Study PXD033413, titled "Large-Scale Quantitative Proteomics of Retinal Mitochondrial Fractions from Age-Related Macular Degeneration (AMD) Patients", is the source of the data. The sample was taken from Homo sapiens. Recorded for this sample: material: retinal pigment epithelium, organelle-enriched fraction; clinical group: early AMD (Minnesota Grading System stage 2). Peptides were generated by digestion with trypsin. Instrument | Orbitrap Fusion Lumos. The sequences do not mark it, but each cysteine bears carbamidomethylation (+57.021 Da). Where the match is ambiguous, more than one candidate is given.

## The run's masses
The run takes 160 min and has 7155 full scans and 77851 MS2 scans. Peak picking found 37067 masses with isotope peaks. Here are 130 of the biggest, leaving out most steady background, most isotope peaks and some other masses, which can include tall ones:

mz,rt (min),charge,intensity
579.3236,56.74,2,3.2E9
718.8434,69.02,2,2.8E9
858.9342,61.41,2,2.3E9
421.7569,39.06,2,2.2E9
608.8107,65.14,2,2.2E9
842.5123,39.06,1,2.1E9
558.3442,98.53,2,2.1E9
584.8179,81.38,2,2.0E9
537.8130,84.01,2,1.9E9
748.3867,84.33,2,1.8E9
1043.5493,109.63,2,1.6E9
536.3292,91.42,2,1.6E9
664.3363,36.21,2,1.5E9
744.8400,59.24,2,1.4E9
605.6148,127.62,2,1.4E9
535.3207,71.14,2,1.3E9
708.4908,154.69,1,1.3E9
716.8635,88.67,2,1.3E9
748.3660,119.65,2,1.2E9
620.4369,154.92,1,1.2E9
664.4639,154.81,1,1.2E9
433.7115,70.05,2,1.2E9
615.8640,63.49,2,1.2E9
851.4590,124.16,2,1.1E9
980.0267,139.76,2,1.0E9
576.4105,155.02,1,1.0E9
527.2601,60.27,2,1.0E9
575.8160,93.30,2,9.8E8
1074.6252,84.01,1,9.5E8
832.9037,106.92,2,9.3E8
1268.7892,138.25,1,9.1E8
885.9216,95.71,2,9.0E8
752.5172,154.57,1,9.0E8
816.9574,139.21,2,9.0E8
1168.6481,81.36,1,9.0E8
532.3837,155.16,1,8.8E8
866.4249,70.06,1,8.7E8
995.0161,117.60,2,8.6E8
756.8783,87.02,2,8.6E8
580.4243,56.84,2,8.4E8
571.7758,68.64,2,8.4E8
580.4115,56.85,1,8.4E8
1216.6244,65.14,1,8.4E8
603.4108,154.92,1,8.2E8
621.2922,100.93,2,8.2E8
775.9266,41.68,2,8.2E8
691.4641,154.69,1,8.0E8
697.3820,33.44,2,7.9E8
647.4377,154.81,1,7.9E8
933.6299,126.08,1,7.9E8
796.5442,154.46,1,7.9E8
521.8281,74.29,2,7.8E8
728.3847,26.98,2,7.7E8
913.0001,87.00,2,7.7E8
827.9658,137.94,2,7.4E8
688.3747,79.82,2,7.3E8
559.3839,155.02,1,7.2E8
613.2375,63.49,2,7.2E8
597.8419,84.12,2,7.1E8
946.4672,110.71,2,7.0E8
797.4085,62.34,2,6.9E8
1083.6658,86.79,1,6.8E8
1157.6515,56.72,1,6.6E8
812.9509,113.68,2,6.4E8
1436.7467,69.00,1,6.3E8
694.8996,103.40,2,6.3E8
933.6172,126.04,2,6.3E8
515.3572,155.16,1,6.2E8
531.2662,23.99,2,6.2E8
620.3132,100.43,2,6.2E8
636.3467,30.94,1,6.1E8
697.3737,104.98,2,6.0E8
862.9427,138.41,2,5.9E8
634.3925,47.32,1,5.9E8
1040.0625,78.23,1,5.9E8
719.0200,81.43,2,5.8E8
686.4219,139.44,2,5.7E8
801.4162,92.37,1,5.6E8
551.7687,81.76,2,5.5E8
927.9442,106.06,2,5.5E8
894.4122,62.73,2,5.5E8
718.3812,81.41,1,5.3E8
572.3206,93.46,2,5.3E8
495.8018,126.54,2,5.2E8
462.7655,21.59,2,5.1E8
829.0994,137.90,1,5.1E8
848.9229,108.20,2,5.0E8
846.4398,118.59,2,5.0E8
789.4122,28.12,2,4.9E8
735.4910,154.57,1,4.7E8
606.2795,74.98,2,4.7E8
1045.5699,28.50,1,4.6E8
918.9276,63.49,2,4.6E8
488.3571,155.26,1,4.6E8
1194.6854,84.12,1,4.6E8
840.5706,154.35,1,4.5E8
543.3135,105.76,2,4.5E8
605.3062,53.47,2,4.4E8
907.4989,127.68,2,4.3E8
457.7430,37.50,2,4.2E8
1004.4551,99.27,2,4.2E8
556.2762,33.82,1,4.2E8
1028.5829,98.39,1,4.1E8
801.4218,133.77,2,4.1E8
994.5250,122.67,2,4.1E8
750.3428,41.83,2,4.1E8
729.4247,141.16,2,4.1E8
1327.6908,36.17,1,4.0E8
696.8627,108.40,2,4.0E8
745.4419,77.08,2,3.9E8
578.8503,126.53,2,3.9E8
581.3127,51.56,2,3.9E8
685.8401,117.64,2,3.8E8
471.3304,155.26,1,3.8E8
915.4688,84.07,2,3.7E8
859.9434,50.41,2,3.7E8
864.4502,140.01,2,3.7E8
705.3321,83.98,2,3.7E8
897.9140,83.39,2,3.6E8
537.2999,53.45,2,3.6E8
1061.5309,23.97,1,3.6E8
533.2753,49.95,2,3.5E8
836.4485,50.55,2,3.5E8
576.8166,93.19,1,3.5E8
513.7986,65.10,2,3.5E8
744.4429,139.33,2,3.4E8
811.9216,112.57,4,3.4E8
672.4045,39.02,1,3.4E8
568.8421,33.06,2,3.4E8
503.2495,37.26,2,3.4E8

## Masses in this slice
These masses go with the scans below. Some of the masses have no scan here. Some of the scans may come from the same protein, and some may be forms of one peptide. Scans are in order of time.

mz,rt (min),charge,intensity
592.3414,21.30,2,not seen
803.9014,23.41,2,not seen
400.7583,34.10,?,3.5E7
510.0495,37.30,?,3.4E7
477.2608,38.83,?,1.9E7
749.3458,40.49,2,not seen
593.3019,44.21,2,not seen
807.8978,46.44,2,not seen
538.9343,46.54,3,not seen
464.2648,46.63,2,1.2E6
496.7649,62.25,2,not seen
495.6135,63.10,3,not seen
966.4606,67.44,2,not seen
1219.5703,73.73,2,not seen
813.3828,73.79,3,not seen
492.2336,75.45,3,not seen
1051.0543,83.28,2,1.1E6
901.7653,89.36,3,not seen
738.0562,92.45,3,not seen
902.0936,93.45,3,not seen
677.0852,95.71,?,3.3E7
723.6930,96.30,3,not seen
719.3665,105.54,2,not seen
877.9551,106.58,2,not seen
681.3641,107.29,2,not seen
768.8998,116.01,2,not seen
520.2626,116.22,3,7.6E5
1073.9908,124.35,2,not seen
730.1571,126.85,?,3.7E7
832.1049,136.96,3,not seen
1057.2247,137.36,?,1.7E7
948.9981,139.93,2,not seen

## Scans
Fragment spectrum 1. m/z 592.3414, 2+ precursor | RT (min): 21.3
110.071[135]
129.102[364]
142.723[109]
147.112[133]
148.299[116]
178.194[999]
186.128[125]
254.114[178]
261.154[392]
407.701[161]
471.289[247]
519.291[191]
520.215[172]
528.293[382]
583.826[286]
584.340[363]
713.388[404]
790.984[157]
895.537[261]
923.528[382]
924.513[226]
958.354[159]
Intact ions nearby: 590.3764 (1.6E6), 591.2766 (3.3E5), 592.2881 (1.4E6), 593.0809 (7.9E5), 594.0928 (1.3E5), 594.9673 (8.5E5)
Leading candidate: RVAEKEPINK (0.90)
Protein: Active breakpoint cluster region-related protein (ABR, Q12979)
Peak assignments:
110.071[135] = ?
129.102[364] = y1-H2O
142.723[109] = ?
147.112[133] = y1
148.299[116] = ?
178.194[999] = ?
186.128[125] = ?
254.114[178] = ?
261.154[392] = y2
407.701[161] = ?
471.289[247] = y4
519.291[191] = b9 2+
520.215[172] = ?
528.293[382] = ?
583.826[286] = precursor-NH3 2+
584.340[363] = b5
713.388[404] = b6
790.984[157] = ?
895.537[261] = ?
923.528[382] = b8
924.513[226] = ?
958.354[159] = ?

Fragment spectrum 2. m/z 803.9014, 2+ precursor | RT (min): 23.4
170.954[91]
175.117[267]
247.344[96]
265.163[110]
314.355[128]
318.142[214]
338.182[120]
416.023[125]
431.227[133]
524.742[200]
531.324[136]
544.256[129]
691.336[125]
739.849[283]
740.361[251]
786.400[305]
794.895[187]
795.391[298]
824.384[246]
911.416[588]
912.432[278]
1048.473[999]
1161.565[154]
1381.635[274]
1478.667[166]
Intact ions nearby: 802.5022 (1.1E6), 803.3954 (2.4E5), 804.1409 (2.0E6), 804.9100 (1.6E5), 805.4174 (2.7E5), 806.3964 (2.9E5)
Leading candidate: KPGYIHSGATTSTMR (0.99)
Protein: Dystrobrevin alpha (DTNA, Q9Y4J8)
Peak assignments:
170.954[91] = ?
175.117[267] = y1
247.344[96] = ?
265.163[110] = b3-H2O
314.355[128] = ?
318.142[214] = int(PGY)
338.182[120] = int(IHS)
416.023[125] = ?
431.227[133] = int(PGYI)
524.742[200] = y10 2+
531.324[136] = ?
544.256[129] = ?
691.336[125] = ?
739.849[283] = y14 2+
740.361[251] = ?
786.400[305] = ?
794.895[187] = precursor-H2O 2+
795.391[298] = precursor-NH3 2+
824.384[246] = y8
911.416[588] = y9
912.432[278] = ?
1048.473[999] = y10
1161.565[154] = y11
1381.635[274] = y13
1478.667[166] = ?

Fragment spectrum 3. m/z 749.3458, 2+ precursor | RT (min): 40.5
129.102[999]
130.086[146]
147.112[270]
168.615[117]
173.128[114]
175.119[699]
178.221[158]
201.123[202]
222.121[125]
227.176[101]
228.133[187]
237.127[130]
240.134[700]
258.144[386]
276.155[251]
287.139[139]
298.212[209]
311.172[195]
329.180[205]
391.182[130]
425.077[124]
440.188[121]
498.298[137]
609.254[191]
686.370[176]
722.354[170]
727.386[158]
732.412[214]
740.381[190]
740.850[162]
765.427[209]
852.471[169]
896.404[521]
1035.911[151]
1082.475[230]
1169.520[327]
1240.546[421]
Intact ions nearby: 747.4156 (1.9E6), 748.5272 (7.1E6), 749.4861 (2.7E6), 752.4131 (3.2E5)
Leading candidate: EKASWSSLSMDEK (0.99)
Protein: Cytochrome c oxidase subunit 4 isoform 1, mitochondrial (COX4I1, P13073)
Peak assignments:
129.102[999] = y1-H2O
130.086[146] = y1-NH3
147.112[270] = y1
168.615[117] = ?
173.128[114] = int(SL-CO)
175.119[699] = ?
178.221[158] = ?
201.123[202] = int(SL)
222.121[125] = ?
227.176[101] = ?
228.133[187] = ?
237.127[130] = ?
240.134[700] = b2-H2O
258.144[386] = b2
276.155[251] = y2
287.139[139] = ?
298.212[209] = ?
311.172[195] = b3-H2O
329.180[205] = b3
391.182[130] = y3
425.077[124] = ?
440.188[121] = y8-NH3 2+
498.298[137] = ?
609.254[191] = y5
686.370[176] = ?
722.354[170] = ?
727.386[158] = ?
732.412[214] = ?
740.381[190] = ?
740.850[162] = ?
765.427[209] = ?
852.471[169] = ?
896.404[521] = y8
1035.911[151] = ?
1082.475[230] = y9
1169.520[327] = y10
1240.546[421] = y11

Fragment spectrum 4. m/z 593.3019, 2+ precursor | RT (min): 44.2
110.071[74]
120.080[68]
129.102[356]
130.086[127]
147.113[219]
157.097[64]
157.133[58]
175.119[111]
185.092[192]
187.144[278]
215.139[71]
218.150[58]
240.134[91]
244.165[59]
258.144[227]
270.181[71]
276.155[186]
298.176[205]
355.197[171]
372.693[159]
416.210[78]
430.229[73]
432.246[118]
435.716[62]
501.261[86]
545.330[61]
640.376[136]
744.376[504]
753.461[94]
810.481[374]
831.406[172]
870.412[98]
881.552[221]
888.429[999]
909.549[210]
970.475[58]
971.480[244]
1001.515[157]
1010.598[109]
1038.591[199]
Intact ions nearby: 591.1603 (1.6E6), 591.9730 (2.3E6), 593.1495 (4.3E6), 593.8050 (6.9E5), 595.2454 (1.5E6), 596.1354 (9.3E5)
Leading candidate: [Acetyl]-AALGSPSHTFR (0.99)
Protein: Protein FMC1 homolog (FMC1, Q96HJ9)
Peak assignments:
110.071[74] = immonium H
120.080[68] = immonium F
129.102[356] = ?
130.086[127] = ?
147.113[219] = ?
157.097[64] = a2
157.133[58] = ?
175.119[111] = y1
185.092[192] = b2
187.144[278] = ?
215.139[71] = ?
218.150[58] = ?
240.134[91] = int(LGS-H2O)
244.165[59] = ?
258.144[227] = int(LGS)
270.181[71] = a3
276.155[186] = ?
298.176[205] = b3
355.197[171] = b4
372.693[159] = y6 2+
416.210[78] = y7 2+
430.229[73] = ?
432.246[118] = ?
435.716[62] = y8-H2O 2+
501.261[86] = y9 2+
545.330[61] = ?
640.376[136] = ?
744.376[504] = y6
753.461[94] = ?
810.481[374] = ?
831.406[172] = y7
870.412[98] = ?
881.552[221] = ?
888.429[999] = y8
909.549[210] = ?
970.475[58] = ?
971.480[244] = ?
1001.515[157] = y9
1010.598[109] = ?
1038.591[199] = ?
Likely co-fragmented peptide: GRDIVVLGVEK (2+, m/z 592.85): 147.113 (y1) | 276.155 (y2) | 432.246 (y4) | 545.330 (y5) | 640.376 (b6) | 753.461 (b7) | 810.481 (b8) | 909.549 (b9) | 1038.591 (b10)

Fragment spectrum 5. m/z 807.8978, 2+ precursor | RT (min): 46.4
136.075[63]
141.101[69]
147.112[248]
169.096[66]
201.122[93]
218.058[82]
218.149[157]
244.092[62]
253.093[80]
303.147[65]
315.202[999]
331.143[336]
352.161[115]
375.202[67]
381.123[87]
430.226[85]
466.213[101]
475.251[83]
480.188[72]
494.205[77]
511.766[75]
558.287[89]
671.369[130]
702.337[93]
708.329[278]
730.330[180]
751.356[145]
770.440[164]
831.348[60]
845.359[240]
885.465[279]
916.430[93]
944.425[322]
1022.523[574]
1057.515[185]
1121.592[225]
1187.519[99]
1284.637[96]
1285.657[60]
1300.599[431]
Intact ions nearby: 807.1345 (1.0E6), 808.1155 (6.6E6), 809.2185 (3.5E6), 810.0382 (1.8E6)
Leading candidate: IGCYVHDVIQDPAK (0.99)
Protein: Tyrosine-protein phosphatase non-receptor type 13 (PTPN13, Q12923)
Peak assignments:
136.075[63] = immonium Y
141.101[69] = int(PA-CO)
147.112[248] = y1
169.096[66] = int(PA)
201.122[93] = y2-NH3
218.058[82] = int(GC)
218.149[157] = y2
244.092[62] = int(QD)
253.093[80] = int(HD)
303.147[65] = a3
315.202[999] = y3
331.143[336] = b3
352.161[115] = int(VHD)
375.202[67] = ?
381.123[87] = int(GCY)
430.226[85] = y4
466.213[101] = a4
475.251[83] = ?
480.188[72] = int(GCYV)
494.205[77] = b4
511.766[75] = y9 2+
558.287[89] = y5
671.369[130] = y6
702.337[93] = a6
708.329[278] = ?
730.330[180] = b6
751.356[145] = y13 2+
770.440[164] = y7
831.348[60] = ?
845.359[240] = b7
885.465[279] = y8
916.430[93] = a8
944.425[322] = b8
1022.523[574] = y9
1057.515[185] = b9
1121.592[225] = y10
1187.519[99] = ?
1284.637[96] = ?
1285.657[60] = ?
1300.599[431] = b11

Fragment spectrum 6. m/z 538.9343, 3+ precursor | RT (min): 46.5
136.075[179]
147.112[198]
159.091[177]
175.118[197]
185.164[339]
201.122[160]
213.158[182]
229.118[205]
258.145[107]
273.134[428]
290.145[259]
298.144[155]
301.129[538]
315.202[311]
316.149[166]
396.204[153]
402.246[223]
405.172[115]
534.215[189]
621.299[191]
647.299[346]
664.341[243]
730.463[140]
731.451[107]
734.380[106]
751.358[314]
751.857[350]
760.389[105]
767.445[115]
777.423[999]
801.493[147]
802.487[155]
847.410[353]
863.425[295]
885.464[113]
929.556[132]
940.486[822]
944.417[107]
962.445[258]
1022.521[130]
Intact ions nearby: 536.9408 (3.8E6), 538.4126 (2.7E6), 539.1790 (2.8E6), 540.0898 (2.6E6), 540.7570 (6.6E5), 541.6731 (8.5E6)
The same neutral mass as scan 5, in a different charge state and at about the same time. Shared peaks include scan 5's b8, y1, y3, y8, y9 and y13 2+.
Leading candidate: IGCYVHDVIQDPAK (0.90)
Protein: Tyrosine-protein phosphatase non-receptor type 13 (PTPN13, Q12923)
Peak assignments:
136.075[179] = immonium Y
147.112[198] = y1
159.091[177] = ?
175.118[197] = ?
185.164[339] = ?
201.122[160] = y2-NH3
213.158[182] = ?
229.118[205] = ?
258.145[107] = ?
273.134[428] = ?
290.145[259] = ?
298.144[155] = ?
301.129[538] = ?
315.202[311] = y3
316.149[166] = ?
396.204[153] = ?
402.246[223] = ?
405.172[115] = ?
534.215[189] = ?
621.299[191] = ?
647.299[346] = ?
664.341[243] = ?
730.463[140] = ?
731.451[107] = ?
734.380[106] = ?
751.358[314] = y13 2+
751.857[350] = y13 2+ 13C
760.389[105] = ?
767.445[115] = ?
777.423[999] = ?
801.493[147] = ?
802.487[155] = ?
847.410[353] = ?
863.425[295] = ?
885.464[113] = y8
929.556[132] = ?
940.486[822] = ?
944.417[107] = b8
962.445[258] = ?
1022.521[130] = y9

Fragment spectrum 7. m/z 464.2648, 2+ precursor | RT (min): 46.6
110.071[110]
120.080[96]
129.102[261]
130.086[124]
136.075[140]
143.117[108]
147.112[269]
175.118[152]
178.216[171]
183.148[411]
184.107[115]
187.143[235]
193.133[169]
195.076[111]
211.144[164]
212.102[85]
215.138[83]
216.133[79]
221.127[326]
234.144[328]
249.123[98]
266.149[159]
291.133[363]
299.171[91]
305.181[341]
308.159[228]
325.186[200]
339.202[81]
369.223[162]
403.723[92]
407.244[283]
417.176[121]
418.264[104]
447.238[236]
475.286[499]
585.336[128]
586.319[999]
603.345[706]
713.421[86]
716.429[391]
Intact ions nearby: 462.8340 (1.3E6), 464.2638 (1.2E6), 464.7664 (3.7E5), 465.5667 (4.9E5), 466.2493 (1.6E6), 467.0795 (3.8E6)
Leading candidate: NPIQGLASK (0.99)
Protein: Cytochrome c oxidase subunit 4 isoform 1, mitochondrial (COX4I1, P13073)
Peak assignments:
110.071[110] = ?
120.080[96] = ?
129.102[261] = y1-H2O
130.086[124] = y1-NH3
136.075[140] = ?
143.117[108] = ?
147.112[269] = y1
175.118[152] = ?
178.216[171] = ?
183.148[411] = int(PI-CO)
184.107[115] = a2
187.143[235] = ?
193.133[169] = ?
195.076[111] = b2-NH3
211.144[164] = int(PI)
212.102[85] = b2
215.138[83] = ?
216.133[79] = y2-H2O
221.127[326] = ?
234.144[328] = y2
249.123[98] = ?
266.149[159] = ?
291.133[363] = ?
299.171[91] = int(IQG)
305.181[341] = y3
308.159[228] = b3-NH3
325.186[200] = b3
339.202[81] = int(PIQ)
369.223[162] = ?
403.723[92] = ?
407.244[283] = y8 2+
417.176[121] = ?
418.264[104] = y4
447.238[236] = ?
475.286[499] = y5
585.336[128] = y6-H2O
586.319[999] = y6-NH3
603.345[706] = y6
713.421[86] = ?
716.429[391] = y7

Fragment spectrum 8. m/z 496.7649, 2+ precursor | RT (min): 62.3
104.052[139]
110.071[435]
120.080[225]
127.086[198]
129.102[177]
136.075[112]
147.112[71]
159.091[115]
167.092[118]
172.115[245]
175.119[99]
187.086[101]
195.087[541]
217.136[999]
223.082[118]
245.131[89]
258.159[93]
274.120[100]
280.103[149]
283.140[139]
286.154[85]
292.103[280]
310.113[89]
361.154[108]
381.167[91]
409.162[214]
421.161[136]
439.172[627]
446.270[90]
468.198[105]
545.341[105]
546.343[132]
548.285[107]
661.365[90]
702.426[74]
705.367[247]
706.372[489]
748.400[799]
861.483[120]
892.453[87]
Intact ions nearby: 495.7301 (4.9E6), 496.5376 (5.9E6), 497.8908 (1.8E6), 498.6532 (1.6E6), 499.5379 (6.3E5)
Leading candidate: MISLCLQK (0.99)
Protein: Serine/threonine-protein kinase OSR1 (OXSR1, O95747)
Peak assignments:
104.052[139] = immonium M
110.071[435] = ?
120.080[225] = ?
127.086[198] = ?
129.102[177] = y1-H2O
136.075[112] = ?
147.112[71] = y1
159.091[115] = ?
167.092[118] = ?
172.115[245] = ?
175.119[99] = ?
187.086[101] = ?
195.087[541] = ?
217.136[999] = a2
223.082[118] = ?
245.131[89] = b2
258.159[93] = ?
274.120[100] = ?
280.103[149] = ?
283.140[139] = ?
286.154[85] = ?
292.103[280] = ?
310.113[89] = ?
361.154[108] = int(SLC)
381.167[91] = ?
409.162[214] = ?
421.161[136] = ?
439.172[627] = ?
446.270[90] = ?
468.198[105] = ?
545.341[105] = ?
546.343[132] = ?
548.285[107] = y4
661.365[90] = y5
702.426[74] = ?
705.367[247] = ?
706.372[489] = ?
748.400[799] = y6
861.483[120] = y7
892.453[87] = ?

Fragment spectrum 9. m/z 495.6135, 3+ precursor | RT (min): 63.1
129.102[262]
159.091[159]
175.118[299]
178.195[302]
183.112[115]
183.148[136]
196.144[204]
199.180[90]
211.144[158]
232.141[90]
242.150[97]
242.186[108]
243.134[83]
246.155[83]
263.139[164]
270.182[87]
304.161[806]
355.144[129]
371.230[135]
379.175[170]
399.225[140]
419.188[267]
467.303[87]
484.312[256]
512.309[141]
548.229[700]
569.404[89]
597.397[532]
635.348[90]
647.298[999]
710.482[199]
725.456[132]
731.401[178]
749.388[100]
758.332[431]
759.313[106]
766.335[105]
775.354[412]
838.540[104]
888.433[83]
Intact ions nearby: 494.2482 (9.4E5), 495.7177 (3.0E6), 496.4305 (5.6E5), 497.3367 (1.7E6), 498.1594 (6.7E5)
Leading candidate: LKEILLQVEDER (0.99)
Protein: Myosin-11 (MYH11, P35749)
Peak assignments:
129.102[262] = ?
159.091[159] = ?
175.118[299] = y1
178.195[302] = ?
183.112[115] = ?
183.148[136] = ?
196.144[204] = ?
199.180[90] = ?
211.144[158] = ?
232.141[90] = ?
242.150[97] = int(LQ)
242.186[108] = b2
243.134[83] = int(EI)
246.155[83] = ?
263.139[164] = ?
270.182[87] = ?
304.161[806] = y2
355.144[129] = ?
371.230[135] = b3
379.175[170] = y6-H2O 2+
399.225[140] = ?
419.188[267] = y3
467.303[87] = ?
484.312[256] = b4
512.309[141] = ?
548.229[700] = y4
569.404[89] = a5
597.397[532] = b5
635.348[90] = ?
647.298[999] = y5
710.482[199] = b6
725.456[132] = ?
731.401[178] = ?
749.388[100] = ?
758.332[431] = y6-NH3
759.313[106] = ?
766.335[105] = ?
775.354[412] = y6
838.540[104] = b7
888.433[83] = y7

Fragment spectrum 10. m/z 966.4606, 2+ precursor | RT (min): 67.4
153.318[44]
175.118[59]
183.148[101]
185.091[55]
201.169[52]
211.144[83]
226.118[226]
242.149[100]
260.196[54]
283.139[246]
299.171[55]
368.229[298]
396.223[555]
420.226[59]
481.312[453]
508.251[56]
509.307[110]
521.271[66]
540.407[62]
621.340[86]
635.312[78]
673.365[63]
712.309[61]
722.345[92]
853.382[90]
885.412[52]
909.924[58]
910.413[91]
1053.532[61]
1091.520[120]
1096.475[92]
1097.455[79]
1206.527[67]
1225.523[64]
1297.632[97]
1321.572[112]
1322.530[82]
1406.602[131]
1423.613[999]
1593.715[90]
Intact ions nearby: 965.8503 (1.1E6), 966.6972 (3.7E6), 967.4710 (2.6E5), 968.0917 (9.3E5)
Leading candidate: LPQGLP[Oxidation]AE[Methyl]ENMSNTCLK (0.75); else LPQGLPAE[Methyl]ENM[Oxidation]SNTCLK (0.05); else LPQGLPAEE[Methyl]NM[Oxidation]SNTCLK (0.05)
Positional isomers that this scan does not fully resolve.
Protein: Large ribosomal subunit protein uL30m (MRPL30, Q8TCC3)
Peak assignments for the first candidate:
153.318[44] = ?
175.118[59] = ?
183.148[101] = a2
185.091[55] = int(P[Oxidation]A)
201.169[52] = ?
211.144[83] = b2
226.118[226] = int(PQ)
242.149[100] = ?
260.196[54] = y2
283.139[246] = int(PQG)
299.171[55] = int(QGL)
368.229[298] = a4
396.223[555] = b4
420.226[59] = y3
481.312[453] = a5
508.251[56] = ?
509.307[110] = b5
521.271[66] = y4
540.407[62] = ?
621.340[86] = ?
635.312[78] = y5
673.365[63] = ?
712.309[61] = y12 2+
722.345[92] = y6
853.382[90] = y7
885.412[52] = ?
909.924[58] = y16 2+
910.413[91] = ?
1053.532[61] = ?
1091.520[120] = ?
1096.475[92] = y9
1097.455[79] = ?
1206.527[67] = ?
1225.523[64] = ?
1297.632[97] = ?
1321.572[112] = ?
1322.530[82] = ?
1406.602[131] = y12-NH3
1423.613[999] = y12
1593.715[90] = y14

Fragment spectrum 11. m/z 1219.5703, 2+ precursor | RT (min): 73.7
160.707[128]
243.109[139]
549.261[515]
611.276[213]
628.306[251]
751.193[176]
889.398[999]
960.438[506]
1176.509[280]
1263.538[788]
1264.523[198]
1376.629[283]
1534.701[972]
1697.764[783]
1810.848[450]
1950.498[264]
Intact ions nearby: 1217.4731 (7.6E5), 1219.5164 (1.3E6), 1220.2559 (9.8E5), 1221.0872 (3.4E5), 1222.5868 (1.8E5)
Leading candidate: NNQSALLYGTLSSEAPQDGESTR (0.90)
Protein: Complex I intermediate-associated protein 30, mitochondrial (NDUFAF1, Q9Y375)
Peak assignments:
160.707[128] = ?
243.109[139] = int(NQ)
549.261[515] = y5
611.276[213] = b6-NH3
628.306[251] = b6
751.193[176] = ?
889.398[999] = y8
960.438[506] = y9
1176.509[280] = y11
1263.538[788] = y12
1264.523[198] = ?
1376.629[283] = y13
1534.701[972] = y15
1697.764[783] = y16
1810.848[450] = y17
1950.498[264] = ?

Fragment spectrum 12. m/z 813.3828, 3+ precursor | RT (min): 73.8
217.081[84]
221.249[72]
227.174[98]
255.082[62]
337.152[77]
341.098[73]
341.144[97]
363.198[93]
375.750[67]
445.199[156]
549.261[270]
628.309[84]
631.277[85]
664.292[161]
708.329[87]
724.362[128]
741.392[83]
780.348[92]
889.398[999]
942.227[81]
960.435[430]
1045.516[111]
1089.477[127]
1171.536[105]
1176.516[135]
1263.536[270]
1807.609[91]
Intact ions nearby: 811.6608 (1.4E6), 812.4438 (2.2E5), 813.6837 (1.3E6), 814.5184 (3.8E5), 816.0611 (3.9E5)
The same neutral mass as scan 11, in a different charge state and at about the same time. Recurring here: that scan's b6, y5, y8, y9, y11 and y12.
Leading candidate: NNQSALLYGTLSSEAPQDGESTR (0.90)
Protein: Complex I intermediate-associated protein 30, mitochondrial (NDUFAF1, Q9Y375)
Peak assignments:
217.081[84] = int(SE)
221.249[72] = ?
227.174[98] = int(LL)
255.082[62] = ?
337.152[77] = ?
341.098[73] = ?
341.144[97] = int(PQD)
363.198[93] = y3
375.750[67] = ?
445.199[156] = y8 2+
549.261[270] = y5
628.309[84] = b6
631.277[85] = ?
664.292[161] = y6
708.329[87] = ?
724.362[128] = b7-NH3
741.392[83] = b7
780.348[92] = ?
889.398[999] = y8
942.227[81] = ?
960.435[430] = y9
1045.516[111] = ?
1089.477[127] = y10
1171.536[105] = ?
1176.516[135] = y11
1263.536[270] = y12
1807.609[91] = ?

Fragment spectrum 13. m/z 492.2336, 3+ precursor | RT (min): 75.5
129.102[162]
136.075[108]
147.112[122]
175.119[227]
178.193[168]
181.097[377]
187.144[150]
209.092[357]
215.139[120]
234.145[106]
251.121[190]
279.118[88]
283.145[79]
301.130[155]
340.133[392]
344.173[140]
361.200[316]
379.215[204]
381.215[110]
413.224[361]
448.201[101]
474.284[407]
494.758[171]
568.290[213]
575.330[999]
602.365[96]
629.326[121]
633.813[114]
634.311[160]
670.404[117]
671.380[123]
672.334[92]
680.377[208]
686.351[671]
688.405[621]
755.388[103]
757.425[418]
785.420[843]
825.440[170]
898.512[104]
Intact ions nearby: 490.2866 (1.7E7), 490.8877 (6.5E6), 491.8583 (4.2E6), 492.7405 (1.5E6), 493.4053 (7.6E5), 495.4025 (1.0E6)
Leading candidate: [Gln->pyro-Glu]-QPMFYHLGHFSK (0.99)
Protein: Lysosomal acid glucosylceramidase (GBA1, P04062)
Peak assignments:
129.102[162] = y1-H2O
136.075[108] = immonium Y
147.112[122] = y1
175.119[227] = ?
178.193[168] = ?
181.097[377] = a2
187.144[150] = ?
209.092[357] = b2
215.139[120] = ?
234.145[106] = y2
251.121[190] = ?
279.118[88] = ?
283.145[79] = ?
301.130[155] = ?
340.133[392] = b3
344.173[140] = ?
361.200[316] = ?
379.215[204] = ?
381.215[110] = y3
413.224[361] = y7 2+
448.201[101] = int(FYH)
474.284[407] = ?
494.758[171] = y8 2+
568.290[213] = y9 2+
575.330[999] = ?
602.365[96] = ?
629.326[121] = ?
633.813[114] = y10 2+
634.311[160] = y10 2+ 13C
670.404[117] = ?
671.380[123] = ?
672.334[92] = ?
680.377[208] = ?
686.351[671] = ?
688.405[621] = ?
755.388[103] = ?
757.425[418] = ?
785.420[843] = ?
825.440[170] = y7
898.512[104] = ?
Likely co-fragmented peptide: ITREEGVLTLWR (3+, m/z 491.61): 175.119 (y1) | 215.139 (b2) | 361.200 (y2) | 474.284 (y3) | 575.330 (y4) | 629.326 (b5) | 686.351 (b6) | 785.420 (b7)

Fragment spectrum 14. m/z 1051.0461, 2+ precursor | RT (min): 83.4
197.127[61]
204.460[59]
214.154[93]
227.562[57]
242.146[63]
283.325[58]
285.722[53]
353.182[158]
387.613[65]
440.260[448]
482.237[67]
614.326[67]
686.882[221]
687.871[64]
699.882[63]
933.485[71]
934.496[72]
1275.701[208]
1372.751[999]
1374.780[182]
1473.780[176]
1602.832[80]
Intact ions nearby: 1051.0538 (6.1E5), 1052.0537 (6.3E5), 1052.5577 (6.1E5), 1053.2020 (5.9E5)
Leading candidate: QLQEETPPGGPLTEALPPAR (0.90)
Protein: NADH dehydrogenase [ubiquinone] 1 beta subcomplex subunit 9 (NDUFB9, Q9Y6M9)
Peak assignments:
197.127[61] = ?
204.460[59] = ?
214.154[93] = a2
227.562[57] = ?
242.146[63] = b2
283.325[58] = ?
285.722[53] = ?
353.182[158] = b3-NH3
387.613[65] = ?
440.260[448] = y4
482.237[67] = ?
614.326[67] = ?
686.882[221] = y14 2+
687.871[64] = ?
699.882[63] = ?
933.485[71] = ?
934.496[72] = ?
1275.701[208] = y13
1372.751[999] = y14
1374.780[182] = ?
1473.780[176] = y15
1602.832[80] = y16

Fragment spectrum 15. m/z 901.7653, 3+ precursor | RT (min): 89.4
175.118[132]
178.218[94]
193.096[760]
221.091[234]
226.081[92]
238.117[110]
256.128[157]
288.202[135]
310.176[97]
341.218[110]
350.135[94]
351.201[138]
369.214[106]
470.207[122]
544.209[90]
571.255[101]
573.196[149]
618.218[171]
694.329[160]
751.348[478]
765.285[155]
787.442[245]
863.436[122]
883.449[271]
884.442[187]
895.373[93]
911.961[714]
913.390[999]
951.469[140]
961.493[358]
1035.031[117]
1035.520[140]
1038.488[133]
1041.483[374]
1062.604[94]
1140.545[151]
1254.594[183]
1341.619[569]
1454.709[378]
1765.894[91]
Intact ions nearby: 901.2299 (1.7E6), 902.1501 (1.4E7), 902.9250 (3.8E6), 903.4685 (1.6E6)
Leading candidate: GYENGNFVGPTIISNVKPNMTCYK (0.99)
Protein: Methylmalonate-semialdehyde/malonate-semialdehyde dehydrogenase [acylating], mitochondrial (ALDH6A1, Q02252)
Peak assignments:
175.118[132] = ?
178.218[94] = ?
193.096[760] = a2
221.091[234] = b2
226.081[92] = ?
238.117[110] = int(GPT-H2O)
256.128[157] = int(GPT)
288.202[135] = ?
310.176[97] = y2
341.218[110] = ?
350.135[94] = b3
351.201[138] = ?
369.214[106] = int(GPTI)
470.207[122] = y3
544.209[90] = ?
571.255[101] = y4
573.196[149] = ?
618.218[171] = b6-NH3
694.329[160] = ?
751.348[478] = ?
765.285[155] = b7-NH3
787.442[245] = ?
863.436[122] = ?
883.449[271] = y15 2+
884.442[187] = ?
895.373[93] = y7-H2O
911.961[714] = y16 2+
913.390[999] = y7
951.469[140] = ?
961.493[358] = y17 2+
1035.031[117] = y18 2+
1035.520[140] = ?
1038.488[133] = ?
1041.483[374] = y8
1062.604[94] = ?
1140.545[151] = y9
1254.594[183] = y10
1341.619[569] = y11
1454.709[378] = y12
1765.894[91] = y15

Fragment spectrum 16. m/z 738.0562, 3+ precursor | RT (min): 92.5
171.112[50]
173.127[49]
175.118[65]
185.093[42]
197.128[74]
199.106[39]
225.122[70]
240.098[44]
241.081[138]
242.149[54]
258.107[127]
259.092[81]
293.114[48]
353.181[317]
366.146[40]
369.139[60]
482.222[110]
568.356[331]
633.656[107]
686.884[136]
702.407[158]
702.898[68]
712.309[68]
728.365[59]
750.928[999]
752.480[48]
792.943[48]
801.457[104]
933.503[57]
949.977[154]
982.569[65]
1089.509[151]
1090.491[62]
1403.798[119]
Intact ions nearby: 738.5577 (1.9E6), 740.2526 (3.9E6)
Leading candidate: [Gln->pyro-Glu]-QLQEETPPGGPLTEALPPARK (0.90)
Protein: NADH dehydrogenase [ubiquinone] 1 beta subcomplex subunit 9 (NDUFB9, Q9Y6M9)
Peak assignments:
171.112[50] = int(TP-CO)
173.127[49] = ?
175.118[65] = ?
185.093[42] = ?
197.128[74] = a2
199.106[39] = int(TP)
225.122[70] = b2
240.098[44] = int(QE-H2O)
241.081[138] = int(EE-H2O)
242.149[54] = int(LQ)
258.107[127] = int(QE)
259.092[81] = int(EE)
293.114[48] = ?
353.181[317] = b3
366.146[40] = ?
369.139[60] = ?
482.222[110] = b4
568.356[331] = y5
633.656[107] = ?
686.884[136] = ?
702.407[158] = y14 2+
702.898[68] = ?
712.309[68] = b6
728.365[59] = ?
750.928[999] = y15 2+
752.480[48] = y7
792.943[48] = y16-NH3 2+
801.457[104] = y16 2+
933.503[57] = ?
949.977[154] = ?
982.569[65] = y9
1089.509[151] = ?
1090.491[62] = ?
1403.798[119] = y14

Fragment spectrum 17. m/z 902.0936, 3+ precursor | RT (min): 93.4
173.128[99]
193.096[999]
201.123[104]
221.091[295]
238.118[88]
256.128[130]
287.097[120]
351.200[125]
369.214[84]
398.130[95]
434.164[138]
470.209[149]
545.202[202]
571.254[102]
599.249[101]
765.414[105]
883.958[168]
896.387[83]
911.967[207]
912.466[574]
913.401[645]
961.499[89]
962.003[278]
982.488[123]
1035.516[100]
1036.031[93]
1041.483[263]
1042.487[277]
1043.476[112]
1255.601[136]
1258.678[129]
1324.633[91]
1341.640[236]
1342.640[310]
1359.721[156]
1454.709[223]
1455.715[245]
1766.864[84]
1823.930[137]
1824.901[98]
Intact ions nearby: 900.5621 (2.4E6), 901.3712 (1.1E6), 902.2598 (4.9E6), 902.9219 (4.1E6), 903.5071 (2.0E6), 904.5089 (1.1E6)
Compared with scan 15, this peptide measures about 0.98 Da heavier. Shared peaks include that scan's b2, y3, y4, y7 and y8. Moved by the same mass, divided by the ion's charge: scan 15's y10 to 1255.601, y12 to 1455.715, y15 to 1766.864, y15 2+ to 883.958, y16 2+ to 912.466.
Leading candidate: GYENGNFVGPTIISN[Deamidated]VKPNMTCYK (0.85); else other (0.15)
Protein: Methylmalonate-semialdehyde/malonate-semialdehyde dehydrogenase [acylating], mitochondrial (ALDH6A1, Q02252)
Peak assignments:
173.128[99] = ?
193.096[999] = a2
201.123[104] = ?
221.091[295] = b2
238.118[88] = ?
256.128[130] = ?
287.097[120] = ?
351.200[125] = ?
369.214[84] = ?
398.130[95] = ?
434.164[138] = ?
470.209[149] = y3
545.202[202] = ?
571.254[102] = y4
599.249[101] = ?
765.414[105] = ?
883.958[168] = y15 2+
896.387[83] = y7-NH3
911.967[207] = ?
912.466[574] = y16 2+
913.401[645] = y7
961.499[89] = ?
962.003[278] = y17 2+
982.488[123] = ?
1035.516[100] = y18 2+
1036.031[93] = ?
1041.483[263] = y8
1042.487[277] = y8 13C
1043.476[112] = ?
1255.601[136] = y10
1258.678[129] = ?
1324.633[91] = y11-H2O
1341.640[236] = ?
1342.640[310] = y11
1359.721[156] = ?
1454.709[223] = ?
1455.715[245] = y12
1766.864[84] = y15
1823.930[137] = y16
1824.901[98] = ?

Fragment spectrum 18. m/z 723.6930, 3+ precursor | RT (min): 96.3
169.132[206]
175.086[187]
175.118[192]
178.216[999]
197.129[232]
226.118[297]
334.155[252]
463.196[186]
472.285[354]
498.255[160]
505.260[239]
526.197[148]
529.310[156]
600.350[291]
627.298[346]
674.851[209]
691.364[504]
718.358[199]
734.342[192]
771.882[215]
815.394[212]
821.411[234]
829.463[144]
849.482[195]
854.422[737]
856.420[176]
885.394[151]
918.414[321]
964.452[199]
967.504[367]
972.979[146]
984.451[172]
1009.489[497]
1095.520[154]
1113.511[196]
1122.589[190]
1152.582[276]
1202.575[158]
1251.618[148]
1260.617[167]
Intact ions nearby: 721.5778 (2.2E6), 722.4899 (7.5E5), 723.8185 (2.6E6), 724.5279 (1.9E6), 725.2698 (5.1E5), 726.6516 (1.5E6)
Leading candidate: PVSVDEYQVGQLYSVAEASK (0.90)
Protein: Phosphatidylinositol transfer protein alpha isoform (PITPNA, Q00169)
Peak assignments:
169.132[206] = a2
175.086[187] = ?
175.118[192] = ?
178.216[999] = ?
197.129[232] = b2
226.118[297] = ?
334.155[252] = ?
463.196[186] = ?
472.285[354] = ?
498.255[160] = b5
505.260[239] = y5
526.197[148] = ?
529.310[156] = ?
600.350[291] = ?
627.298[346] = b6
674.851[209] = ?
691.364[504] = y7
718.358[199] = ?
734.342[192] = ?
771.882[215] = y14 2+
815.394[212] = ?
821.411[234] = ?
829.463[144] = ?
849.482[195] = ?
854.422[737] = y8
856.420[176] = ?
885.394[151] = ?
918.414[321] = b8
964.452[199] = ?
967.504[367] = y9
972.979[146] = ?
984.451[172] = ?
1009.489[497] = ?
1095.520[154] = ?
1113.511[196] = ?
1122.589[190] = ?
1152.582[276] = y11
1202.575[158] = b11
1251.618[148] = ?
1260.617[167] = ?

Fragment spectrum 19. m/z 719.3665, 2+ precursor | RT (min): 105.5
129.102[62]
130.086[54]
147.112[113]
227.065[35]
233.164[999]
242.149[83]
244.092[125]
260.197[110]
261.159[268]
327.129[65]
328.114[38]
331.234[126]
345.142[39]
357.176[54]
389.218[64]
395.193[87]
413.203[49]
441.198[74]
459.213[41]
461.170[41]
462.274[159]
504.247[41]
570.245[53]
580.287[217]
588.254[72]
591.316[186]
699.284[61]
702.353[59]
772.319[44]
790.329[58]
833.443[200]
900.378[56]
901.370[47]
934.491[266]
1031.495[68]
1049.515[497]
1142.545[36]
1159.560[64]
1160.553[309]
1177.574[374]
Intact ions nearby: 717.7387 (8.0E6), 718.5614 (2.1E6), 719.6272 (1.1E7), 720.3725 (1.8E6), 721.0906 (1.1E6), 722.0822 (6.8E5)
Leading candidate: FLQDTIEEMALK (0.99)
Protein: Mitochondrial proton/calcium exchanger protein (LETM1, O95202)
Peak assignments:
129.102[62] = y1-H2O
130.086[54] = y1-NH3
147.112[113] = y1
227.065[35] = ?
233.164[999] = a2
242.149[83] = int(LQ)
244.092[125] = int(QD)
260.197[110] = y2
261.159[268] = b2
327.129[65] = int(QDT-H2O)
328.114[38] = ?
331.234[126] = y3
345.142[39] = int(QDT)
357.176[54] = int(LQD)
389.218[64] = b3
395.193[87] = ?
413.203[49] = ?
441.198[74] = ?
459.213[41] = ?
461.170[41] = int(EEMA)
462.274[159] = y4
504.247[41] = b4
570.245[53] = ?
580.287[217] = y10-H2O 2+
588.254[72] = ?
591.316[186] = y5
699.284[61] = ?
702.353[59] = y6-H2O
772.319[44] = ?
790.329[58] = ?
833.443[200] = y7
900.378[56] = ?
901.370[47] = ?
934.491[266] = y8
1031.495[68] = ?
1049.515[497] = y9
1142.545[36] = ?
1159.560[64] = y10-H2O
1160.553[309] = y10-NH3
1177.574[374] = y10

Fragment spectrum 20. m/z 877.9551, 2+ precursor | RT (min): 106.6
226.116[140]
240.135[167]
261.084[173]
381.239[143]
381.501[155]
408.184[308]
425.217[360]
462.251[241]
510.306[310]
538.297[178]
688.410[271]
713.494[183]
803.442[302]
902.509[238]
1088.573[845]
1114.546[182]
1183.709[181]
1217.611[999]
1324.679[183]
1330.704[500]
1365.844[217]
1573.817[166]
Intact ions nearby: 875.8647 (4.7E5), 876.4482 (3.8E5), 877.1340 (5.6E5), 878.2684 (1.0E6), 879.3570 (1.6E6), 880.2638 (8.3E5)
Leading candidate: [Gln->pyro-Glu]-QKGQIEGEVDLIGMVR (0.99)
Protein: Surfeit locus protein 1 (SURF1, Q15526)
Peak assignments:
226.116[140] = ?
240.135[167] = b2
261.084[173] = ?
381.239[143] = ?
381.501[155] = ?
408.184[308] = b4-NH3
425.217[360] = b4
462.251[241] = y4
510.306[310] = a5
538.297[178] = b5
688.410[271] = y6
713.494[183] = ?
803.442[302] = y7
902.509[238] = y8
1088.573[845] = y10
1114.546[182] = ?
1183.709[181] = ?
1217.611[999] = y11
1324.679[183] = ?
1330.704[500] = y12
1365.844[217] = ?
1573.817[166] = ?

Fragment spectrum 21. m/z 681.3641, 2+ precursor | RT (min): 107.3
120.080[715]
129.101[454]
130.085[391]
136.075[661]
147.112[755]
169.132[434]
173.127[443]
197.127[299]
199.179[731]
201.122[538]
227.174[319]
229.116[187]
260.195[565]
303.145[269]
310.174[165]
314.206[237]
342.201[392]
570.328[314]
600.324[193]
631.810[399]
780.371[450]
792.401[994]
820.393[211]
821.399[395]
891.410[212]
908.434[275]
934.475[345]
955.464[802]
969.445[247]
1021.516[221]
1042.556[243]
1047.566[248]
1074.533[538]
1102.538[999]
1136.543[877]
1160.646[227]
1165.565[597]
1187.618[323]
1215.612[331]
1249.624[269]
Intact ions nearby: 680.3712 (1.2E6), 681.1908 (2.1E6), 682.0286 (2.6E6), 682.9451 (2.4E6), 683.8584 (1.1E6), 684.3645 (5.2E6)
Leading candidate: YRPLFDYFLK (0.99)
Protein: Isoleucine--tRNA ligase, cytoplasmic (IARS1, P41252)
Peak assignments:
120.080[715] = immonium F
129.101[454] = y1-H2O
130.085[391] = y1-NH3
136.075[661] = immonium Y
147.112[755] = y1
169.132[434] = ?
173.127[443] = ?
197.127[299] = ?
199.179[731] = ?
201.122[538] = ?
227.174[319] = ?
229.116[187] = ?
260.195[565] = y2
303.145[269] = b2-NH3
310.174[165] = ?
314.206[237] = ?
342.201[392] = ?
570.328[314] = y4
600.324[193] = ?
631.810[399] = ?
780.371[450] = ?
792.401[994] = b6
820.393[211] = ?
821.399[395] = ?
891.410[212] = ?
908.434[275] = ?
934.475[345] = ?
955.464[802] = b7
969.445[247] = ?
1021.516[221] = ?
1042.556[243] = y8
1047.566[248] = ?
1074.533[538] = a8
1102.538[999] = b8
1136.543[877] = ?
1160.646[227] = ?
1165.565[597] = ?
1187.618[323] = a9
1215.612[331] = b9
1249.624[269] = ?
Likely co-fragmented peptide: ILDLQLEFDEK (2+, m/z 681.86): 227.174 (b2) | 342.201 (b3) | 780.371 (y6) | 908.434 (y7) | 1021.516 (y8) | 1136.543 (y9) | 1249.624 (y10)

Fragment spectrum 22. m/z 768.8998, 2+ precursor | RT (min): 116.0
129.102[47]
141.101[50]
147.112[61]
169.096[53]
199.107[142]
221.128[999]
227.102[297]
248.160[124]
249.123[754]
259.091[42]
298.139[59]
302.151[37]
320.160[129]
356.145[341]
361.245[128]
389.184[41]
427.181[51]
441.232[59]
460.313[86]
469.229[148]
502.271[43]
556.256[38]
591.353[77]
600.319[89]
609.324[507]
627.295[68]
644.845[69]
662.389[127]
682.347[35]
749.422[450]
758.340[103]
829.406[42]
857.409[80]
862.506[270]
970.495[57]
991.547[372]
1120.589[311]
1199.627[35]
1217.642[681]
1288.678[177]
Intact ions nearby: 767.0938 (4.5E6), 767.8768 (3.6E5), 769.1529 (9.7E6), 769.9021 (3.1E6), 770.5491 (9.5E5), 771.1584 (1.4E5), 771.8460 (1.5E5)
Leading candidate: TFAPEEISAMVLTK (0.99)
Protein: Endoplasmic reticulum chaperone BiP (HSPA5, P11021)
Peak assignments:
129.102[47] = y1-H2O
141.101[50] = int(AP-CO)
147.112[61] = y1
169.096[53] = int(AP)
199.107[142] = int(PE-CO)
221.128[999] = a2
227.102[297] = int(PE)
248.160[124] = y2
249.123[754] = b2
259.091[42] = int(EE)
298.139[59] = int(APE)
302.151[37] = b3-H2O
320.160[129] = b3
356.145[341] = int(PEE)
361.245[128] = y3
389.184[41] = int(SAMV)
427.181[51] = int(APEE)
441.232[59] = ?
460.313[86] = y4
469.229[148] = int(PEEI)
502.271[43] = ?
556.256[38] = ?
591.353[77] = y5
600.319[89] = y11-H2O 2+
609.324[507] = y11 2+
627.295[68] = int(PEEISA)
644.845[69] = y12 2+
662.389[127] = y6
682.347[35] = ?
749.422[450] = y7
758.340[103] = ?
829.406[42] = ?
857.409[80] = b8-H2O
862.506[270] = y8
970.495[57] = ?
991.547[372] = y9
1120.589[311] = y10
1199.627[35] = y11-H2O
1217.642[681] = y11
1288.678[177] = y12

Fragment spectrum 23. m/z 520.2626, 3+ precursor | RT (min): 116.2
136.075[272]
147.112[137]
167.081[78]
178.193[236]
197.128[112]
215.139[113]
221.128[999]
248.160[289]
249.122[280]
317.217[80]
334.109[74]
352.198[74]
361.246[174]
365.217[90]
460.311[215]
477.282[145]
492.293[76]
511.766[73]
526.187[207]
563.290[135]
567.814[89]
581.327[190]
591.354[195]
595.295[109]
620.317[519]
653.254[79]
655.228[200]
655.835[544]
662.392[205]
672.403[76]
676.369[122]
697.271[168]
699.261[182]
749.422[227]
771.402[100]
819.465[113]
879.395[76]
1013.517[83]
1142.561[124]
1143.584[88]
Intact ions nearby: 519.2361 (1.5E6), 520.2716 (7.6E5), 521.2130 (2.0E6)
Relative to scan 22, this peptide measures about 21.98 Da heavier. Recurring here: that scan's b2, y1, y2, y3, y4, y5, y6 and y7. Shifted by that mass, divided by the ion's charge: that scan's y9 to 1013.517, y10 to 1142.561, y11 2+ to 620.317, y12 2+ to 655.835.
Leading candidate: TFAPEEISAMVLTK, carrying a sodium ion in place of a proton (+21.982 Da) at an undetermined site (0.90)
Protein: Endoplasmic reticulum chaperone BiP (HSPA5, P11021)
Peak assignments:
136.075[272] = ?
147.112[137] = y1
167.081[78] = ?
178.193[236] = ?
197.128[112] = int(LT-H2O)
215.139[113] = int(LT)
221.128[999] = a2
248.160[289] = y2
249.122[280] = b2
317.217[80] = ?
334.109[74] = ?
352.198[74] = ?
361.246[174] = y3
365.217[90] = ?
460.311[215] = y4
477.282[145] = ?
492.293[76] = ?
511.766[73] = ?
526.187[207] = ?
563.290[135] = ?
567.814[89] = ?
581.327[190] = ?
591.354[195] = y5
595.295[109] = ?
620.317[519] = y11 2+
653.254[79] = ?
655.228[200] = ?
655.835[544] = y12 2+
662.392[205] = y6
672.403[76] = ?
676.369[122] = ?
697.271[168] = b6
699.261[182] = ?
749.422[227] = y7
771.402[100] = ?
819.465[113] = ?
879.395[76] = b8-H2O
1013.517[83] = y9
1142.561[124] = y10
1143.584[88] = ?

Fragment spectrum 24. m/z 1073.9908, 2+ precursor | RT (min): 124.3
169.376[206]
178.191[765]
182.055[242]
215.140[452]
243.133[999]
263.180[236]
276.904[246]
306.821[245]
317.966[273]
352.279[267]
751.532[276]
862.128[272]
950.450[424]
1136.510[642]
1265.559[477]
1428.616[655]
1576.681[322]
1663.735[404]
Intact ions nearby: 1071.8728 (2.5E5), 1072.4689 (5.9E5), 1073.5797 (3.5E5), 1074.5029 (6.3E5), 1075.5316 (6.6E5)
Leading candidate: IEIESFYEGED[Dehydrated]FSETLTR (0.15); else IEIESFYEGEDFSET[Dehydrated]LTR (0.05); else IEIESFYEGEDFSETLT[Dehydrated]R (0.05); else IEIESFYEGEDFS[Dehydrated]ETLTR (0.05); else other (0.70)
Positional isomers that this scan does not fully resolve.
Protein: Endoplasmic reticulum chaperone BiP (HSPA5, P11021), if the peptide is right
Peak assignments for the first candidate:
169.376[206] = ?
178.191[765] = ?
182.055[242] = ?
215.140[452] = a2
243.133[999] = b2
263.180[236] = ?
276.904[246] = ?
306.821[245] = ?
317.966[273] = ?
352.279[267] = ?
751.532[276] = ?
862.128[272] = ?
950.450[424] = y8
1136.510[642] = y10
1265.559[477] = y11
1428.616[655] = y12
1576.681[322] = ?
1663.735[404] = ?

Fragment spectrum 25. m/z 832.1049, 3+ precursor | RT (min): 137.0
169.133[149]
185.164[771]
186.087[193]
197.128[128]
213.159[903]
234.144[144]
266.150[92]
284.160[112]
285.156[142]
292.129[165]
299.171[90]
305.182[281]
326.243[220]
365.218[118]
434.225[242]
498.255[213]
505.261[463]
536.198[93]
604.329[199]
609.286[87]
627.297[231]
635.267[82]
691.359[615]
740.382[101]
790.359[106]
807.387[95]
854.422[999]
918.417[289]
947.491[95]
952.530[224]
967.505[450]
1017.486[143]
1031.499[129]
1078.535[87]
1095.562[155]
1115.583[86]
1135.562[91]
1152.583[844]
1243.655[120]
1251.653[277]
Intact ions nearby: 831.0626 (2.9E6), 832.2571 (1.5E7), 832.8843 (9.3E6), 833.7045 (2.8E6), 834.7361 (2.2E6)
Relative to scan 18, this peptide measures about 325.24 Da heavier. The peaks in common include that scan's y5, y7, y8, y9 and y11. Shifted by that mass: scan 18's b6 to 952.530 (b9 here), b8 to 1243.655 (b11 here).
Leading candidate: VILPVSVDEYQVGQLYSVAEASK (0.99)
Protein: Phosphatidylinositol transfer protein alpha isoform (PITPNA, Q00169)
Peak assignments:
169.133[149] = int(PV-CO)
185.164[771] = a2
186.087[193] = int(GQ)
197.128[128] = int(PV)
213.159[903] = b2
234.144[144] = y2
266.150[92] = int(PVS-H2O)
284.160[112] = int(PVS)
285.156[142] = int(QVG)
292.129[165] = int(YQ)
299.171[90] = int(GQL)
305.182[281] = y3
326.243[220] = b3
365.218[118] = ?
434.225[242] = y4
498.255[213] = int(PVSVD)
505.261[463] = y5
536.198[93] = int(DEYQ)
604.329[199] = y6
609.286[87] = ?
627.297[231] = int(PVSVDE)
635.267[82] = ?
691.359[615] = y7
740.382[101] = ?
790.359[106] = ?
807.387[95] = ?
854.422[999] = y8
918.417[289] = ?
947.491[95] = ?
952.530[224] = b9
967.505[450] = y9
1017.486[143] = ?
1031.499[129] = ?
1078.535[87] = y10-NH3
1095.562[155] = y10
1115.583[86] = b10
1135.562[91] = y11-NH3
1152.583[844] = y11
1243.655[120] = b11
1251.653[277] = y12

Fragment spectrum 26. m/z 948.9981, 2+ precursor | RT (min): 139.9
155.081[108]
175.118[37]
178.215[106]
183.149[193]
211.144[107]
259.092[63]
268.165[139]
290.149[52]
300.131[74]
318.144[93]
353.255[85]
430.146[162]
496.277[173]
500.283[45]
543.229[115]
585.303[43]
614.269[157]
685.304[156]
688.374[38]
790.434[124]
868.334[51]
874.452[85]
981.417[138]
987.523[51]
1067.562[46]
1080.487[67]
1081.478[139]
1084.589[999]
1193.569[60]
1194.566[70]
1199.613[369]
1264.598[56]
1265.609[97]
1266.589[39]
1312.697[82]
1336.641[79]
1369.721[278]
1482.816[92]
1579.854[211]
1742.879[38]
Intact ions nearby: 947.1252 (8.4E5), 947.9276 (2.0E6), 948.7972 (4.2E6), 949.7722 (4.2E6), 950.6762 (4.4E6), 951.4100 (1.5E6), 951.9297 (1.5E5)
Leading candidate: GPYPLGIDPIWNLATNR (0.99)
Protein: V-type proton ATPase 116 kDa subunit a 2 (ATP6V0A2, Q9Y487)
Peak assignments:
155.081[108] = b2
175.118[37] = y1
178.215[106] = ?
183.149[193] = int(PL-CO)
211.144[107] = int(PL)
259.092[63] = ?
268.165[139] = int(PLG)
290.149[52] = a3
300.131[74] = b3-H2O
318.144[93] = b3
353.255[85] = ?
430.146[162] = ?
496.277[173] = int(PLGID)
500.283[45] = ?
543.229[115] = ?
585.303[43] = b6
614.269[157] = ?
685.304[156] = ?
688.374[38] = y6
790.434[124] = y14 2+
868.334[51] = ?
874.452[85] = y7
981.417[138] = ?
987.523[51] = ?
1067.562[46] = y9-NH3
1080.487[67] = ?
1081.478[139] = ?
1084.589[999] = y9
1193.569[60] = ?
1194.566[70] = ?
1199.613[369] = y10
1264.598[56] = ?
1265.609[97] = ?
1266.589[39] = ?
1312.697[82] = y11
1336.641[79] = ?
1369.721[278] = y12
1482.816[92] = y13
1579.854[211] = y14
1742.879[38] = ?

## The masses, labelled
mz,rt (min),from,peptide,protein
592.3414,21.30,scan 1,RVAEKEPINK,ABR
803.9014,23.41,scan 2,KPGYIHSGATTSTMR,DTNA
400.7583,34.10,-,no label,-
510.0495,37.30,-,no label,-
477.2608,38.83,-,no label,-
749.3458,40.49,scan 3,EKASWSSLSMDEK,COX4I1
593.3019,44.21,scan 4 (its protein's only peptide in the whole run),[Acetyl]-AALGSPSHTFR,FMC1 (rests on one peptide)
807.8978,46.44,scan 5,IGCYVHDVIQDPAK,PTPN13
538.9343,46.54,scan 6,IGCYVHDVIQDPAK,PTPN13
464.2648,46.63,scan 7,NPIQGLASK,COX4I1
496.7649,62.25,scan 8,MISLCLQK,OXSR1
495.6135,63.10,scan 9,LKEILLQVEDER,MYH11
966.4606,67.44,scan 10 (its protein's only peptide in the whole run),LPQGLP[Oxidation]AE[Methyl]ENMSNTCLK (site uncertain),MRPL30 (rests on one peptide)
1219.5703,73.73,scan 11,NNQSALLYGTLSSEAPQDGESTR,NDUFAF1
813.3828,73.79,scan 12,NNQSALLYGTLSSEAPQDGESTR,NDUFAF1
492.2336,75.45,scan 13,[Gln->pyro-Glu]-QPMFYHLGHFSK,GBA1
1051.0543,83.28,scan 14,QLQEETPPGGPLTEALPPAR,NDUFB9
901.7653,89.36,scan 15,GYENGNFVGPTIISNVKPNMTCYK,ALDH6A1
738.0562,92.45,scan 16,[Gln->pyro-Glu]-QLQEETPPGGPLTEALPPARK,NDUFB9
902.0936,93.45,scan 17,GYENGNFVGPTIISN[Deamidated]VKPNMTCYK,ALDH6A1
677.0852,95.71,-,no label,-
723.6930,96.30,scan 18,PVSVDEYQVGQLYSVAEASK,PITPNA
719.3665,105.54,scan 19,FLQDTIEEMALK,LETM1
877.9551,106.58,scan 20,[Gln->pyro-Glu]-QKGQIEGEVDLIGMVR,SURF1
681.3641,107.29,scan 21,YRPLFDYFLK,IARS1
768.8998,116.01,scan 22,TFAPEEISAMVLTK,HSPA5
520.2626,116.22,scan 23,TFAPEEISAMVLTK + a sodium ion in place of a proton (+21.982 Da) (site open),HSPA5
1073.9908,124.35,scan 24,IEIESFYEGED[Dehydrated]FSETLTR (only a guess),"HSPA5, if the peptide is right"
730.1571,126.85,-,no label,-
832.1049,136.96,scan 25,VILPVSVDEYQVGQLYSVAEASK,PITPNA
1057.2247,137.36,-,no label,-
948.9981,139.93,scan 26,GPYPLGIDPIWNLATNR,ATP6V0A2

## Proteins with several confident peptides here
- Scans 3 and 7: 2 peptides of Cytochrome c oxidase subunit 4 isoform 1, mitochondrial (COX4I1, P13073). These scans cover residues 66-78 and 151-159 of its 169 residues.
- Scans 14 and 16: 2 peptides of NADH dehydrogenase [ubiquinone] 1 beta subcomplex subunit 9 (NDUFB9, Q9Y6M9). These scans cover residues 139-159 of its 179 residues.
- Scans 18 and 25: 2 peptides of Phosphatidylinositol transfer protein alpha isoform (PITPNA, Q00169). These scans cover residues 9-31 of its 270 residues.